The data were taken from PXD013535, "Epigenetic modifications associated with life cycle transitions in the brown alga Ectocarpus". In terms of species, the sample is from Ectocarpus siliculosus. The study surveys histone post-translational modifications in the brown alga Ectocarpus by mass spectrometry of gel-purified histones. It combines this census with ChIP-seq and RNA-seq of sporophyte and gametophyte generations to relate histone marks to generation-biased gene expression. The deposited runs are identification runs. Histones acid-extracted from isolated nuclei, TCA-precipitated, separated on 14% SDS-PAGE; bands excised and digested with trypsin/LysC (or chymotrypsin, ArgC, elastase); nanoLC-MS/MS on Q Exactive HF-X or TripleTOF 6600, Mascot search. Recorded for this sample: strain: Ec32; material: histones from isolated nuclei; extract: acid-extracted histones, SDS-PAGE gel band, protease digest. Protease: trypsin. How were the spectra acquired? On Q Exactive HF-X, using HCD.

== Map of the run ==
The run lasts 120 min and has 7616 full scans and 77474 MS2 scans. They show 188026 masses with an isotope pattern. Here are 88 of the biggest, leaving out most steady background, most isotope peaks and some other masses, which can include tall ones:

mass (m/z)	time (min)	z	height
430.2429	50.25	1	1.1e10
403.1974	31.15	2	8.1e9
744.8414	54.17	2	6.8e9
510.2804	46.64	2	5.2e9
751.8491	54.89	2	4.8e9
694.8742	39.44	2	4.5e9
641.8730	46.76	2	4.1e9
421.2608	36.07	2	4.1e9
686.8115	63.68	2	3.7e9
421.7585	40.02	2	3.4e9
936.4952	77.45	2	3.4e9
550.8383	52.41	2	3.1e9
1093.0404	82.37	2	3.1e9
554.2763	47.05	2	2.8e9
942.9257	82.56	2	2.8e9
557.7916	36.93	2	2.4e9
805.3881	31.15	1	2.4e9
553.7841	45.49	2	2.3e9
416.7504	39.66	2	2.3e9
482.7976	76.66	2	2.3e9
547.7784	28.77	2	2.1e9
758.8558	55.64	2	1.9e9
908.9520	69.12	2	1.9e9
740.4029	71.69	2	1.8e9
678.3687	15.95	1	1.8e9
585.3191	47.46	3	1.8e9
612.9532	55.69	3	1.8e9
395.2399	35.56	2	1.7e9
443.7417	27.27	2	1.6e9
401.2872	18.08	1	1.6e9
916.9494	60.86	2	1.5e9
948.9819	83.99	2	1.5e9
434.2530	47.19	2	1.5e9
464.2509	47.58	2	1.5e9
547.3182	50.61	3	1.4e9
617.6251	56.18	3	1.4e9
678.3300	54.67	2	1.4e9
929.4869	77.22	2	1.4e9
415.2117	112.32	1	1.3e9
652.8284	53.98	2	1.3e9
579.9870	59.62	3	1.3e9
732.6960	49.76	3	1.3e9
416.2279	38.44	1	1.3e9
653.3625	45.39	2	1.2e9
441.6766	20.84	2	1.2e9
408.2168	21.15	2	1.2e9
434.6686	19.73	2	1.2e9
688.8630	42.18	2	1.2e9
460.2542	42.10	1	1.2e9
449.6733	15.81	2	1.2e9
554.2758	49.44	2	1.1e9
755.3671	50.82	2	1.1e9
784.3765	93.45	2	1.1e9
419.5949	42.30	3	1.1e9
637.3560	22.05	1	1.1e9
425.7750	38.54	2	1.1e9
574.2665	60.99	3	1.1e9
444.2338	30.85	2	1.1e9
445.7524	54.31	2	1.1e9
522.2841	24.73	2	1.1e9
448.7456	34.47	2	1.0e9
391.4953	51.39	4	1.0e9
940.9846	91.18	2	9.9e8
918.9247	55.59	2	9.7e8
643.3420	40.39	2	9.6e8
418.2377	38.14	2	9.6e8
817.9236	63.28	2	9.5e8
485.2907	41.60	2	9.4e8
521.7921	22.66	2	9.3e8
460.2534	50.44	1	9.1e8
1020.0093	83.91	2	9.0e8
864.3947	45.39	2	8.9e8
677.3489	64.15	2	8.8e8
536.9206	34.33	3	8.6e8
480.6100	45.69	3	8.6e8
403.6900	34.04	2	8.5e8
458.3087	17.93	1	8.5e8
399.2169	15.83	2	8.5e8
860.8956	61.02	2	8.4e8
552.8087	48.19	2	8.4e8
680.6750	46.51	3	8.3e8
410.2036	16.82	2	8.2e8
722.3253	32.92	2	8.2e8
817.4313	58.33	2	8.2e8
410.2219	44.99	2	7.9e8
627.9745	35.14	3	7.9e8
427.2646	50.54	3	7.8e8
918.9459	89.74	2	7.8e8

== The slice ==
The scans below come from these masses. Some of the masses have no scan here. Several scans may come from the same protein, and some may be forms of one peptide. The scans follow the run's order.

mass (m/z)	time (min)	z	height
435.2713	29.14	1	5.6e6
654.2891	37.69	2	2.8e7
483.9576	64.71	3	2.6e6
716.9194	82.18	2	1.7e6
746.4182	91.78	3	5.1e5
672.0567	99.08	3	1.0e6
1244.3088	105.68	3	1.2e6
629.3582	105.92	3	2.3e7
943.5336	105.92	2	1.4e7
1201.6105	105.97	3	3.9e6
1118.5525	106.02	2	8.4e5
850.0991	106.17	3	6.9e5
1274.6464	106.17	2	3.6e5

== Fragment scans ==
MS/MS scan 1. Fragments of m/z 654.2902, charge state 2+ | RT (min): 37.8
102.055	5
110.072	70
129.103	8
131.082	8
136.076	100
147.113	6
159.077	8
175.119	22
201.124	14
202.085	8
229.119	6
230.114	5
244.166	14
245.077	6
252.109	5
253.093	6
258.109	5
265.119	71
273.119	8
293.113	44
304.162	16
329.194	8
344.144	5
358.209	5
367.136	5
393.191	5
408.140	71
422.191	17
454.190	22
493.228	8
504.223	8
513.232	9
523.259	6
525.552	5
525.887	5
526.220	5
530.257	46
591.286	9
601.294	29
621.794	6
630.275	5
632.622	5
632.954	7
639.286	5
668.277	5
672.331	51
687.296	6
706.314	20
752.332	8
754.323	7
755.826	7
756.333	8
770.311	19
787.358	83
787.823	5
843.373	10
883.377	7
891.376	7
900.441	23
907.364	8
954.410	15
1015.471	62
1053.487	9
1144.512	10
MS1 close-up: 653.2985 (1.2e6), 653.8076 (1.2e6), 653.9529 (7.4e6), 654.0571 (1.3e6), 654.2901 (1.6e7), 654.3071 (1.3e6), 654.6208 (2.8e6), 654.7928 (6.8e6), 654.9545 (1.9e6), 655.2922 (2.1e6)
Top candidate: YEDIDAAPEER
Probability: 99%
Peak annotations:
m/z 102.055: imm(E)
m/z 136.076: imm(Y)
m/z 175.119: y1
m/z 201.124: int. DI-CO
m/z 229.119: int. DI
m/z 245.077: int. ED
m/z 258.109: int. DAA
m/z 265.119: a2
m/z 293.113: b2
m/z 304.162: y2
m/z 344.144: int. DID
m/z 408.140: b3
m/z 513.232: y4-NH3
m/z 530.257: y4
m/z 601.294: y5
m/z 672.331: y6
m/z 787.358: y7
m/z 900.441: y8
m/z 1015.471: y9
m/z 1144.512: y10
Probable second peptide in the scan: ASGGLHNDM(ox)AVHDFDMAR [z=3] - b2 159.077, b4 273.119, b6 523.259, b8 752.332, y6 754.323, y7 891.376

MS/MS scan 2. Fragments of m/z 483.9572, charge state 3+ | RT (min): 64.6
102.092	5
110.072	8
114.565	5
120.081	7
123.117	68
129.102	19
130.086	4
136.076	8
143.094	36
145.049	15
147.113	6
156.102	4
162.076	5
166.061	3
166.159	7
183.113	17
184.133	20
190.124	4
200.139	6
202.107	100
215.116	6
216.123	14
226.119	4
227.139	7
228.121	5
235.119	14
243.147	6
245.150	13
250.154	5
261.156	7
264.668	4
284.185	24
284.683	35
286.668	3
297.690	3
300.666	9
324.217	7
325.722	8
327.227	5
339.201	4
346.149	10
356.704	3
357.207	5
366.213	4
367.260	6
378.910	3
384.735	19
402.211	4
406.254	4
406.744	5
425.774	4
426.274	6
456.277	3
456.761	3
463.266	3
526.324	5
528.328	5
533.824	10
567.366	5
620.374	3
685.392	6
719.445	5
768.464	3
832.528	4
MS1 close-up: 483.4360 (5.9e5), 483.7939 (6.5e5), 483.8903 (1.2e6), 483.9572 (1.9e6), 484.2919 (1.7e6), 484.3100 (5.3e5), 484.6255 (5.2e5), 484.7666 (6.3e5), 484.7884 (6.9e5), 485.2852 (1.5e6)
Top candidate: QVGVPHIVVFLNK
Probability: 90%
Peak annotations:
m/z 110.072: imm(H)
m/z 120.081: imm(F)
m/z 129.102: y1-H2O
m/z 130.086: y1-NH3
m/z 147.113: y1
m/z 200.139: a2
m/z 243.147: y2-H2O
m/z 261.156: y2
m/z 300.666: b6-H2O^2
m/z 366.213: b7^2
m/z 406.744: b8-H2O^2
m/z 456.277: b9-H2O^2
m/z 463.266: b5-H2O
m/z 533.824: y9^2
m/z 620.374: y5
m/z 719.445: y6
m/z 832.528: y7

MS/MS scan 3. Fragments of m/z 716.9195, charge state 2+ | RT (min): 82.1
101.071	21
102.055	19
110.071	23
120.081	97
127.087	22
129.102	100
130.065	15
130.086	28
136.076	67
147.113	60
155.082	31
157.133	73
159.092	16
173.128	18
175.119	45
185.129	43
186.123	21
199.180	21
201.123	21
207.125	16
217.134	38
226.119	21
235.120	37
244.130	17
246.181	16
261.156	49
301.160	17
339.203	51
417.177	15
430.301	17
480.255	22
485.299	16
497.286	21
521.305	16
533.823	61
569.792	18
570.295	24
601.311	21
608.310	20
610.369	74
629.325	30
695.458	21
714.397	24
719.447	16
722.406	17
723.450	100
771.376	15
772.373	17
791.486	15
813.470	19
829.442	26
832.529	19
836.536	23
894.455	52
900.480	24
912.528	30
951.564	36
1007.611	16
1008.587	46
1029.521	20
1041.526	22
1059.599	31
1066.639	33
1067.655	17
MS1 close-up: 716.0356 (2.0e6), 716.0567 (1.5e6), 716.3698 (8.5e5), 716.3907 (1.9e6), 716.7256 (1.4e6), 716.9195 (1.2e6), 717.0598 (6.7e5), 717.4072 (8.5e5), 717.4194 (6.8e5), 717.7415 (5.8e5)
Relative to scan 2, this peptide measures about 17.03 Da lighter. Shared peaks include that scan's y1, y2, y6, y7 and y9^2.
Top candidate: (pyro)-QVGVPHIVVFLNK
Probability: 99%
Peak annotations:
m/z 101.071: imm(Q)
m/z 110.071: imm(H)
m/z 120.081: imm(F)
m/z 129.102: y1-H2O
m/z 130.086: y1-NH3
m/z 147.113: y1
m/z 244.130: y2-NH3
m/z 261.156: y2
m/z 301.160: b6^2
m/z 485.299: y8^2
m/z 521.305: y4
m/z 533.823: y9^2
m/z 601.311: b6
m/z 714.397: b7
m/z 719.447: y6
m/z 813.470: b8
m/z 832.529: y7
m/z 912.528: b9
m/z 1059.599: b10
m/z 1066.639: y9
Probable second peptide in the scan: SGRPVILIDGPFGDYEALVK [z=3] - y2 246.181, y4 430.301, b5 497.286, b6 610.369, y6 722.406, b7 723.450, b8 836.536, y8 894.455, b9 951.564, b10 1008.587, y9 1041.526

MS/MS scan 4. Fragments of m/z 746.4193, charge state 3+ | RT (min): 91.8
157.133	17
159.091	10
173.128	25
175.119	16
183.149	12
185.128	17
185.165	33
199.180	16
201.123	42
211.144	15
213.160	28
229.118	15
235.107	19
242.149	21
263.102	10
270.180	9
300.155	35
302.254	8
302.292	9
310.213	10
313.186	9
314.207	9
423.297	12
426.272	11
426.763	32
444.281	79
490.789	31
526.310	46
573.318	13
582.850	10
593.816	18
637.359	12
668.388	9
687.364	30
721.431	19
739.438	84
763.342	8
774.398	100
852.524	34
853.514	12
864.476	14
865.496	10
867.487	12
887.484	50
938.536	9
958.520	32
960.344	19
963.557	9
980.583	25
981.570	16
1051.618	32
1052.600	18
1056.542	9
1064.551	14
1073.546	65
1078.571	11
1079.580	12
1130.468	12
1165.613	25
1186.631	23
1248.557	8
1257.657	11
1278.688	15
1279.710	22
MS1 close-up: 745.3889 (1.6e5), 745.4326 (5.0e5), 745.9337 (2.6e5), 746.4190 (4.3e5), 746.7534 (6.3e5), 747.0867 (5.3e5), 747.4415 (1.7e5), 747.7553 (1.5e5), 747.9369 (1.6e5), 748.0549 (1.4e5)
Top candidate: IPIVTGSALQALDAISNEPSIK
Probability: 98%
Peak annotations:
m/z 157.133: int. AL-CO
m/z 173.128: int. VT-CO
m/z 183.149: a2
m/z 185.128: int. AL
m/z 185.165: int. IV-CO
m/z 201.123: int. VT
m/z 211.144: b2
m/z 213.160: int. IV
m/z 229.118: int. LD
m/z 242.149: int. LQ
m/z 300.155: int. ALD
m/z 310.213: int. PIV
m/z 313.186: int. ALQ
m/z 314.207: int. IVT
m/z 423.297: b4
m/z 426.272: y4-H2O
m/z 444.281: y4
m/z 573.318: y5
m/z 593.816: y11^2
m/z 668.388: b7
m/z 687.364: y6
m/z 721.431: b8-H2O
m/z 739.438: b8
m/z 774.398: y7
m/z 852.524: b9
m/z 887.484: y8
m/z 958.520: y9
m/z 963.557: b10-NH3
m/z 980.583: b10
m/z 1051.618: b11
m/z 1056.542: y10-NH3
m/z 1073.546: y10
m/z 1186.631: y11
m/z 1257.657: y12
m/z 1279.710: b13

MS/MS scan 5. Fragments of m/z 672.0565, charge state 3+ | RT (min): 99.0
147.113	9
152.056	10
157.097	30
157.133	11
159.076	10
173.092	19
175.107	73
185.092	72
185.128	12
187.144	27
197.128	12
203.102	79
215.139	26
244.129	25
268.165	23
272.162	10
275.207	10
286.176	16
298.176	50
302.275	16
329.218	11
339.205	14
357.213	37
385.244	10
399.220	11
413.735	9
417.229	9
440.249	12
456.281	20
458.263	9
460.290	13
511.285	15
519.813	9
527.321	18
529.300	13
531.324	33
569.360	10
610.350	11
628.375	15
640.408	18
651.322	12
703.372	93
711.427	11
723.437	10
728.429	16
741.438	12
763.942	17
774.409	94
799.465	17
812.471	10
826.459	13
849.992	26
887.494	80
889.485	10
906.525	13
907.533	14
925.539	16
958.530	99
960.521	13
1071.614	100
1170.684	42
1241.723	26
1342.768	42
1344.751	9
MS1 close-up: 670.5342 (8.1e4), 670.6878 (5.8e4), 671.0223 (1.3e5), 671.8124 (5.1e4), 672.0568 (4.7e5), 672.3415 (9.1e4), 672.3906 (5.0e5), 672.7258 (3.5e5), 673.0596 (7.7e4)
Top candidate: TTLTAAITAVLALAGDANAKK
Probability: 99%
Peak annotations:
m/z 147.113: y1
m/z 157.133: int. AI-CO
m/z 173.092: int. TA
m/z 175.107: a2
m/z 185.092: b2-H2O
m/z 185.128: int. AI
m/z 187.144: int. TL-CO
m/z 197.128: int. TL-H2O
m/z 203.102: b2
m/z 215.139: int. TL
m/z 244.129: int. TAA
m/z 268.165: int. LTA-H2O
m/z 272.162: int. TAV
m/z 275.207: y2
m/z 286.176: int. LTA
m/z 298.176: b3-H2O
m/z 329.218: y3-NH3
m/z 357.213: int. LTAA
m/z 385.244: int. ITAV
m/z 399.220: b4-H2O
m/z 417.229: b4
m/z 460.290: y4
m/z 531.324: y5
m/z 703.372: y7
m/z 728.429: y15^2
m/z 763.942: y16^2
m/z 774.409: y8
m/z 799.465: y17^2
m/z 826.459: b9-H2O
m/z 849.992: y18^2
m/z 887.494: y9
m/z 906.525: y19^2
m/z 925.539: b10-H2O
m/z 958.530: y10
m/z 1071.614: y11
m/z 1170.684: y12
m/z 1241.723: y13
m/z 1342.768: y14

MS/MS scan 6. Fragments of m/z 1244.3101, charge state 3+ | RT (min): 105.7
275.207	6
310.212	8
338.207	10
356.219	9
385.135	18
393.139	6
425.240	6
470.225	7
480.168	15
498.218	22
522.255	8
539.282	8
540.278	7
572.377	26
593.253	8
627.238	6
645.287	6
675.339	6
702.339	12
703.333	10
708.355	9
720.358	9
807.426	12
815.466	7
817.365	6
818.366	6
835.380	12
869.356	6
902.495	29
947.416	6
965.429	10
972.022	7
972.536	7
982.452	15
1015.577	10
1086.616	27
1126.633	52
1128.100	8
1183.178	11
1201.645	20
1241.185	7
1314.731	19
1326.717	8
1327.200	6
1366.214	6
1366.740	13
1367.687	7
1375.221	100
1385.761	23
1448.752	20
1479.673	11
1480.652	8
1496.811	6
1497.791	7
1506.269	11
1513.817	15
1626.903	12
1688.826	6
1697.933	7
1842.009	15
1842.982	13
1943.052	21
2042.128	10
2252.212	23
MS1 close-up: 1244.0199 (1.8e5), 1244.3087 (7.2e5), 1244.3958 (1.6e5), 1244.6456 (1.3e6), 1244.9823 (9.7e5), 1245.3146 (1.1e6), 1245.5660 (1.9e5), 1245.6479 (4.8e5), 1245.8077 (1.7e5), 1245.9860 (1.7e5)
Top candidate: ELLSNYDFPGDDIPIVTGSALQALDAISNEPSIKK
Probability: 99%
Peak annotations:
m/z 275.207: y2
m/z 310.212: int. PIV
m/z 338.207: b3-H2O
m/z 356.219: b3
m/z 385.135: int. PGDD
m/z 393.139: int. NYD
m/z 425.240: b4-H2O
m/z 498.218: int. PGDDI
m/z 539.282: b5-H2O
m/z 572.377: y5
m/z 702.339: b6-H2O
m/z 703.333: b6-NH3
m/z 720.358: b6
m/z 815.466: y7
m/z 817.365: b7-H2O
m/z 818.366: b7-NH3
m/z 835.380: b7
m/z 902.495: y8
m/z 965.429: b8-NH3
m/z 972.022: y19^2
m/z 982.452: b8
m/z 1015.577: y9
m/z 1086.616: y10
m/z 1126.633: y22^2
m/z 1183.178: y23^2
m/z 1201.645: y11
m/z 1314.731: y12
m/z 1326.717: y26^2
m/z 1366.214: y27-H2O^2
m/z 1366.740: y27-NH3^2
m/z 1375.221: y27^2
m/z 1385.761: y13
m/z 1448.752: y28^2
m/z 1479.673: b13
m/z 1496.811: y14-NH3
m/z 1497.791: y29-NH3^2
m/z 1506.269: y29^2
m/z 1513.817: y14
m/z 1626.903: y15
m/z 1697.933: y16
m/z 1842.009: y18
m/z 1943.052: y19
m/z 2042.128: y20
m/z 2252.212: y22

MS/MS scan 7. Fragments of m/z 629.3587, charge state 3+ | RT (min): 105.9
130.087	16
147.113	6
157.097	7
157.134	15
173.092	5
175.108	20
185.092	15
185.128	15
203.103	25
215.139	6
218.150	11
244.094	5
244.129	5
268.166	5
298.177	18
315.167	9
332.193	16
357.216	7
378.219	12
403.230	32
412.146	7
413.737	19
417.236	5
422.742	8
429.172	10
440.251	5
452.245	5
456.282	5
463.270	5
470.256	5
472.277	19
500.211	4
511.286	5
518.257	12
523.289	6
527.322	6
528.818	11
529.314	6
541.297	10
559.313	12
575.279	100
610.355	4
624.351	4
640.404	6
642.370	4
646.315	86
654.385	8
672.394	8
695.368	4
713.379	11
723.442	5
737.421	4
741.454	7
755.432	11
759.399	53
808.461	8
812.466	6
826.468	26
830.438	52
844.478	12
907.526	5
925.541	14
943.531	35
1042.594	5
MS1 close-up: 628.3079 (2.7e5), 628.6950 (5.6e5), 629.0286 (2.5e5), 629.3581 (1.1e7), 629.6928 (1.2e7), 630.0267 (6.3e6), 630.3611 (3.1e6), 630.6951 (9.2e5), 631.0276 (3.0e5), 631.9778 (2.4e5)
Relative to scan 5, this peptide measures about 128.09 Da lighter. Recurring here: that scan's b2, b4 and y1. Shifted by that mass: scan 5's y4 to 332.193 (y3 here), y5 to 403.230 (y4 here), y7 to 575.279 (y6 here), y8 to 646.315 (y7 here), y9 to 759.399 (y8 here).
Top candidate: TTLTAAITAVLALAGDANAK
Probability: 99%
Peak annotations:
m/z 130.087: y1-NH3
m/z 147.113: y1
m/z 157.134: int. AI-CO
m/z 173.092: int. TA
m/z 175.108: a2
m/z 185.092: b2-H2O
m/z 185.128: int. AI
m/z 203.103: b2
m/z 215.139: int. TL
m/z 218.150: y2
m/z 244.094: int. AGD
m/z 244.129: int. TAA
m/z 298.177: b3-H2O
m/z 315.167: y3-NH3
m/z 332.193: y3
m/z 357.216: int. LTAA
m/z 403.230: y4
m/z 417.236: b4
m/z 470.256: b5-H2O
m/z 518.257: y5
m/z 541.297: b6-H2O
m/z 559.313: b6
m/z 575.279: y6
m/z 646.315: y7
m/z 654.385: b7-H2O
m/z 672.394: b7
m/z 755.432: b8-H2O
m/z 759.399: y8
m/z 826.468: b9-H2O
m/z 830.438: y9
m/z 844.478: b9
m/z 925.541: b10-H2O
m/z 943.531: p^2
m/z 1042.594: y11

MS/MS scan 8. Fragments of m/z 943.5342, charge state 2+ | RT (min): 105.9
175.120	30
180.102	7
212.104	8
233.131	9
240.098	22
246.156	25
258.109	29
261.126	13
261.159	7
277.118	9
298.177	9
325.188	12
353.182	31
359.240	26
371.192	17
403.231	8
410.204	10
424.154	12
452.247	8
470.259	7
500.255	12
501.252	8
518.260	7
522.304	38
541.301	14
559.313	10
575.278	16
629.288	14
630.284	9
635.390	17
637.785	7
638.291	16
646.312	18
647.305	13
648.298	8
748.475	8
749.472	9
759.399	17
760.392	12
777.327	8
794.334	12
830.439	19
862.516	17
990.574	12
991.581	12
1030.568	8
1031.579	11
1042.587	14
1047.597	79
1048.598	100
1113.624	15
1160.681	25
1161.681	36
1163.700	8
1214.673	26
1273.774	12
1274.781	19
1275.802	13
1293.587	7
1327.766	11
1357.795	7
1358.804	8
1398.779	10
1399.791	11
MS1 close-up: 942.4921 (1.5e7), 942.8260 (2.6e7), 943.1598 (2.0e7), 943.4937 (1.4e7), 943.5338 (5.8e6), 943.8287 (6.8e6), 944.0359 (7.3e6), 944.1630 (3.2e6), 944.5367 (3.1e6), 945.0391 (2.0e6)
The same neutral mass as scan 7, in a different charge state and at about the same time. Recurring here: scan 7's b6, y4, y5, y6, y7, y8, y9 and y11.
Top candidate: TTLTAAITAVLALAGDANAK
Probability: 99%
Peak annotations:
m/z 298.177: b3-H2O
m/z 403.231: y4
m/z 470.259: b5-H2O
m/z 500.255: y5-H2O
m/z 518.260: y5
m/z 541.301: b6-H2O
m/z 559.313: b6
m/z 575.278: y6
m/z 629.288: y7-NH3
m/z 646.312: y7
m/z 759.399: y8
m/z 830.439: y9
m/z 1042.587: y11
m/z 1113.624: y12
m/z 1214.673: y13
m/z 1327.766: y14
m/z 1398.779: y15
m/z 1399.791: y15 13C
Probable second peptide in the scan: EQLFEM(ox)PTAGTALM(ox)LLGQNLLYLAR [z=3] - y1 175.120, y2 246.156, b2 258.109, y3 359.240, b3 371.192, y4 522.304, y5 635.390, b5 647.305, y6 748.475, b6 794.334, y7 862.516, y8 990.574, y9 1047.597, y10 1160.681

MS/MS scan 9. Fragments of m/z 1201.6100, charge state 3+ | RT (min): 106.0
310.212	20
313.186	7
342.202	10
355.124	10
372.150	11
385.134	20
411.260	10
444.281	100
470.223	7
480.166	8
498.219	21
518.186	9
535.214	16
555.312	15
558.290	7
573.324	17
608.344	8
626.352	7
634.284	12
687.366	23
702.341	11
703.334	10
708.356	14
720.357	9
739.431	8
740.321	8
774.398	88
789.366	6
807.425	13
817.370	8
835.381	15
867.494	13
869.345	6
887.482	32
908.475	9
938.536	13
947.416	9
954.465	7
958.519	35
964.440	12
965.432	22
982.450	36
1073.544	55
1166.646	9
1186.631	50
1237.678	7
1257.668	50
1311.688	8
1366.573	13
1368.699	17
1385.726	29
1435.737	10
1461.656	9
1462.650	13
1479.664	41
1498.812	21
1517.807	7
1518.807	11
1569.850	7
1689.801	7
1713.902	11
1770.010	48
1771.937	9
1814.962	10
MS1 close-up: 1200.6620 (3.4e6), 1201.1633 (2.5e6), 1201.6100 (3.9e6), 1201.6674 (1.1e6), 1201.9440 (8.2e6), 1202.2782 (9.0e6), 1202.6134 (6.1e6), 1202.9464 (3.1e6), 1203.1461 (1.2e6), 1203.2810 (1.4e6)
Against scan 6, this peptide measures about 128.10 Da lighter. The peaks in common include scan 6's b6, b7, b8 and b13. Moved by the same mass: that scan's y5 to 444.281 (y4 here), y7 to 687.366 (y6 here), y8 to 774.398 (y7 here), y9 to 887.482 (y8 here), y10 to 958.519 (y9 here).
Top candidate: ELLSNYDFPGDDIPIVTGSALQALDAISNEPSIK
Probability: 99%
Peak annotations:
m/z 310.212: int. PIV
m/z 313.186: int. ALQ
m/z 385.134: int. PGDD
m/z 411.260: int. PIVT
m/z 444.281: y4
m/z 498.219: int. PGDDI
m/z 555.312: y5-H2O
m/z 573.324: y5
m/z 687.366: y6
m/z 702.341: b6-H2O
m/z 703.334: b6-NH3
m/z 720.357: b6
m/z 774.398: y7
m/z 817.370: b7-H2O
m/z 835.381: b7
m/z 887.482: y8
m/z 958.519: y9
m/z 964.440: b8-H2O
m/z 965.432: b8-NH3
m/z 982.450: b8
m/z 1073.544: y10
m/z 1186.631: y11
m/z 1257.668: y12
m/z 1366.573: b12
m/z 1368.699: y13-NH3
m/z 1385.726: y13
m/z 1461.656: b13-H2O
m/z 1462.650: b13-H2O 13C
m/z 1479.664: b13
m/z 1498.812: y14
m/z 1569.850: y15
m/z 1689.801: b15
m/z 1713.902: y17
m/z 1814.962: y18

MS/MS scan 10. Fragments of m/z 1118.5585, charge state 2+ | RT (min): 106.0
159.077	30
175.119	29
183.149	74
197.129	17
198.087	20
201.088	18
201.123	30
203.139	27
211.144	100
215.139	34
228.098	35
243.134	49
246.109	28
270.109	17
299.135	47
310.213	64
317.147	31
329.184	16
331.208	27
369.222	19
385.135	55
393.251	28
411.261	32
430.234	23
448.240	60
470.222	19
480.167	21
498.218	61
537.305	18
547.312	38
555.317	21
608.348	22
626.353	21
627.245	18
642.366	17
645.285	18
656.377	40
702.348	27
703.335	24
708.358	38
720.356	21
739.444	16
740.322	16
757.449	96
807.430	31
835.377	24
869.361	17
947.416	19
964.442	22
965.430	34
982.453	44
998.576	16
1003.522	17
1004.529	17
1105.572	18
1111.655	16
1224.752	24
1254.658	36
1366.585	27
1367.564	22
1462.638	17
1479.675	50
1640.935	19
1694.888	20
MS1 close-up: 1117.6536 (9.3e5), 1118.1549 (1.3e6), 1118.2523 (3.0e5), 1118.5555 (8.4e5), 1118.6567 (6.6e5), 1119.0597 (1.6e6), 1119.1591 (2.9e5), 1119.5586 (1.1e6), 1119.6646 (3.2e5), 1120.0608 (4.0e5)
Against scan 9, this peptide measures about 1366.71 Da lighter. Shared peaks include scan 9's b6, b7, b8, b12 and b13. Shifted by that mass: scan 9's y15 to 203.139 (y2 here).
Top candidate: ELLSNYDFPGDDIPIVTGSAL
Probability: 90%
Peak annotations:
m/z 203.139: y2
m/z 215.139: a2
m/z 228.098: int. TGS-H2O
m/z 243.134: b2
m/z 246.109: int. TGS
m/z 270.109: int. PGD
m/z 310.213: int. PIV
m/z 317.147: int. TGSA
m/z 329.184: y4-H2O
m/z 385.135: int. PGDD
m/z 411.261: int. PIVT
m/z 430.234: y5-H2O
m/z 448.240: y5
m/z 498.218: int. PGDDI
m/z 547.312: y6
m/z 555.317: int. PIVTGS
m/z 702.348: b6-H2O
m/z 703.335: b6-NH3
m/z 720.356: b6
m/z 739.444: y8-H2O
m/z 757.449: y8
m/z 835.377: b7
m/z 964.442: b8-H2O
m/z 965.430: b8-NH3
m/z 982.453: b8
m/z 1254.658: y13
m/z 1366.585: b12
m/z 1462.638: b13-NH3
m/z 1479.675: b13

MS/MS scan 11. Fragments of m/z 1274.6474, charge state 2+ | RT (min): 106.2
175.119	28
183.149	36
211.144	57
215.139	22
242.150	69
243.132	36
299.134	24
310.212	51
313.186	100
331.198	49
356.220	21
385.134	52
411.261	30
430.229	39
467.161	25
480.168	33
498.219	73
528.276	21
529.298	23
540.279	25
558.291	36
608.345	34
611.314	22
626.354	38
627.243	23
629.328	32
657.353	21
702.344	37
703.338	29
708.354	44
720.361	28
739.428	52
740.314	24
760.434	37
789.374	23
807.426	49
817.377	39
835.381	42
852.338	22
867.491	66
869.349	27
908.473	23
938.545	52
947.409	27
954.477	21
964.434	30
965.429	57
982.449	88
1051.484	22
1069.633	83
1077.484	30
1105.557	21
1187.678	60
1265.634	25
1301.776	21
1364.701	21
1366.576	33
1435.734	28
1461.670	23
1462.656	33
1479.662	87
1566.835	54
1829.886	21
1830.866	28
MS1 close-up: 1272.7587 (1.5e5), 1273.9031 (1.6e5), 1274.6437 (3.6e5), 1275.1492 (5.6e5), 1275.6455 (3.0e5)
Relative to scan 10, the neutral mass is about 312.18 Da heavier. Recurring here: that scan's b2, b6, b7, b8, b12 and b13. Moved by the same mass: scan 10's y8 to 1069.633 (y11 here), y13 to 1566.835 (y16 here).
Top candidate: ELLSNYDFPGDDIPIVTGSALQAL
Probability: 90%
Peak annotations:
m/z 215.139: a2
m/z 243.132: b2
m/z 310.212: int. PIV
m/z 313.186: y3-H2O
m/z 331.198: y3
m/z 356.220: b3
m/z 385.134: int. PGDD
m/z 411.261: int. PIVT
m/z 498.219: int. PGDDI
m/z 702.344: b6-H2O
m/z 720.361: b6
m/z 817.377: b7-H2O
m/z 835.381: b7
m/z 964.434: b8-H2O
m/z 965.429: b8-NH3
m/z 982.449: b8
m/z 1069.633: y11
m/z 1265.634: p-H2O^2
m/z 1366.576: b12
m/z 1479.662: b13
m/z 1566.835: y16

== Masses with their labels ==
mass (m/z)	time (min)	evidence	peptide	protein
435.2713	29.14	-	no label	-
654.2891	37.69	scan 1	YEDIDAAPEER	tufA
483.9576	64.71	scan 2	QVGVPHIVVFLNK	tufA
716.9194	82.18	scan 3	(pyro)-QVGVPHIVVFLNK	tufA
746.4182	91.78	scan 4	IPIVTGSALQALDAISNEPSIK	tufA
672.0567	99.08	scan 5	TTLTAAITAVLALAGDANAKK	tufA
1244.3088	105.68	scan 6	ELLSNYDFPGDDIPIVTGSALQALDAISNEPSIKK	tufA
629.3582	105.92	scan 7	TTLTAAITAVLALAGDANAK	tufA
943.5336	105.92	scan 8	TTLTAAITAVLALAGDANAK	tufA
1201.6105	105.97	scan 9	ELLSNYDFPGDDIPIVTGSALQALDAISNEPSIK	tufA
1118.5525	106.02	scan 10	ELLSNYDFPGDDIPIVTGSAL	tufA
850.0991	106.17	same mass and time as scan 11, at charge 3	ELLSNYDFPGDDIPIVTGSALQAL	tufA
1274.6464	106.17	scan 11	ELLSNYDFPGDDIPIVTGSALQAL	tufA

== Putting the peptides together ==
- Scans 1, 2, 3, 4, 5, 6, 7, 8, 9, 10 and 11: 9 peptides of Elongation factor Tu, chloroplastic (tufA, D1J725). These scans cover residues 26-57, 125-137 and 156-190 of its 409 residues.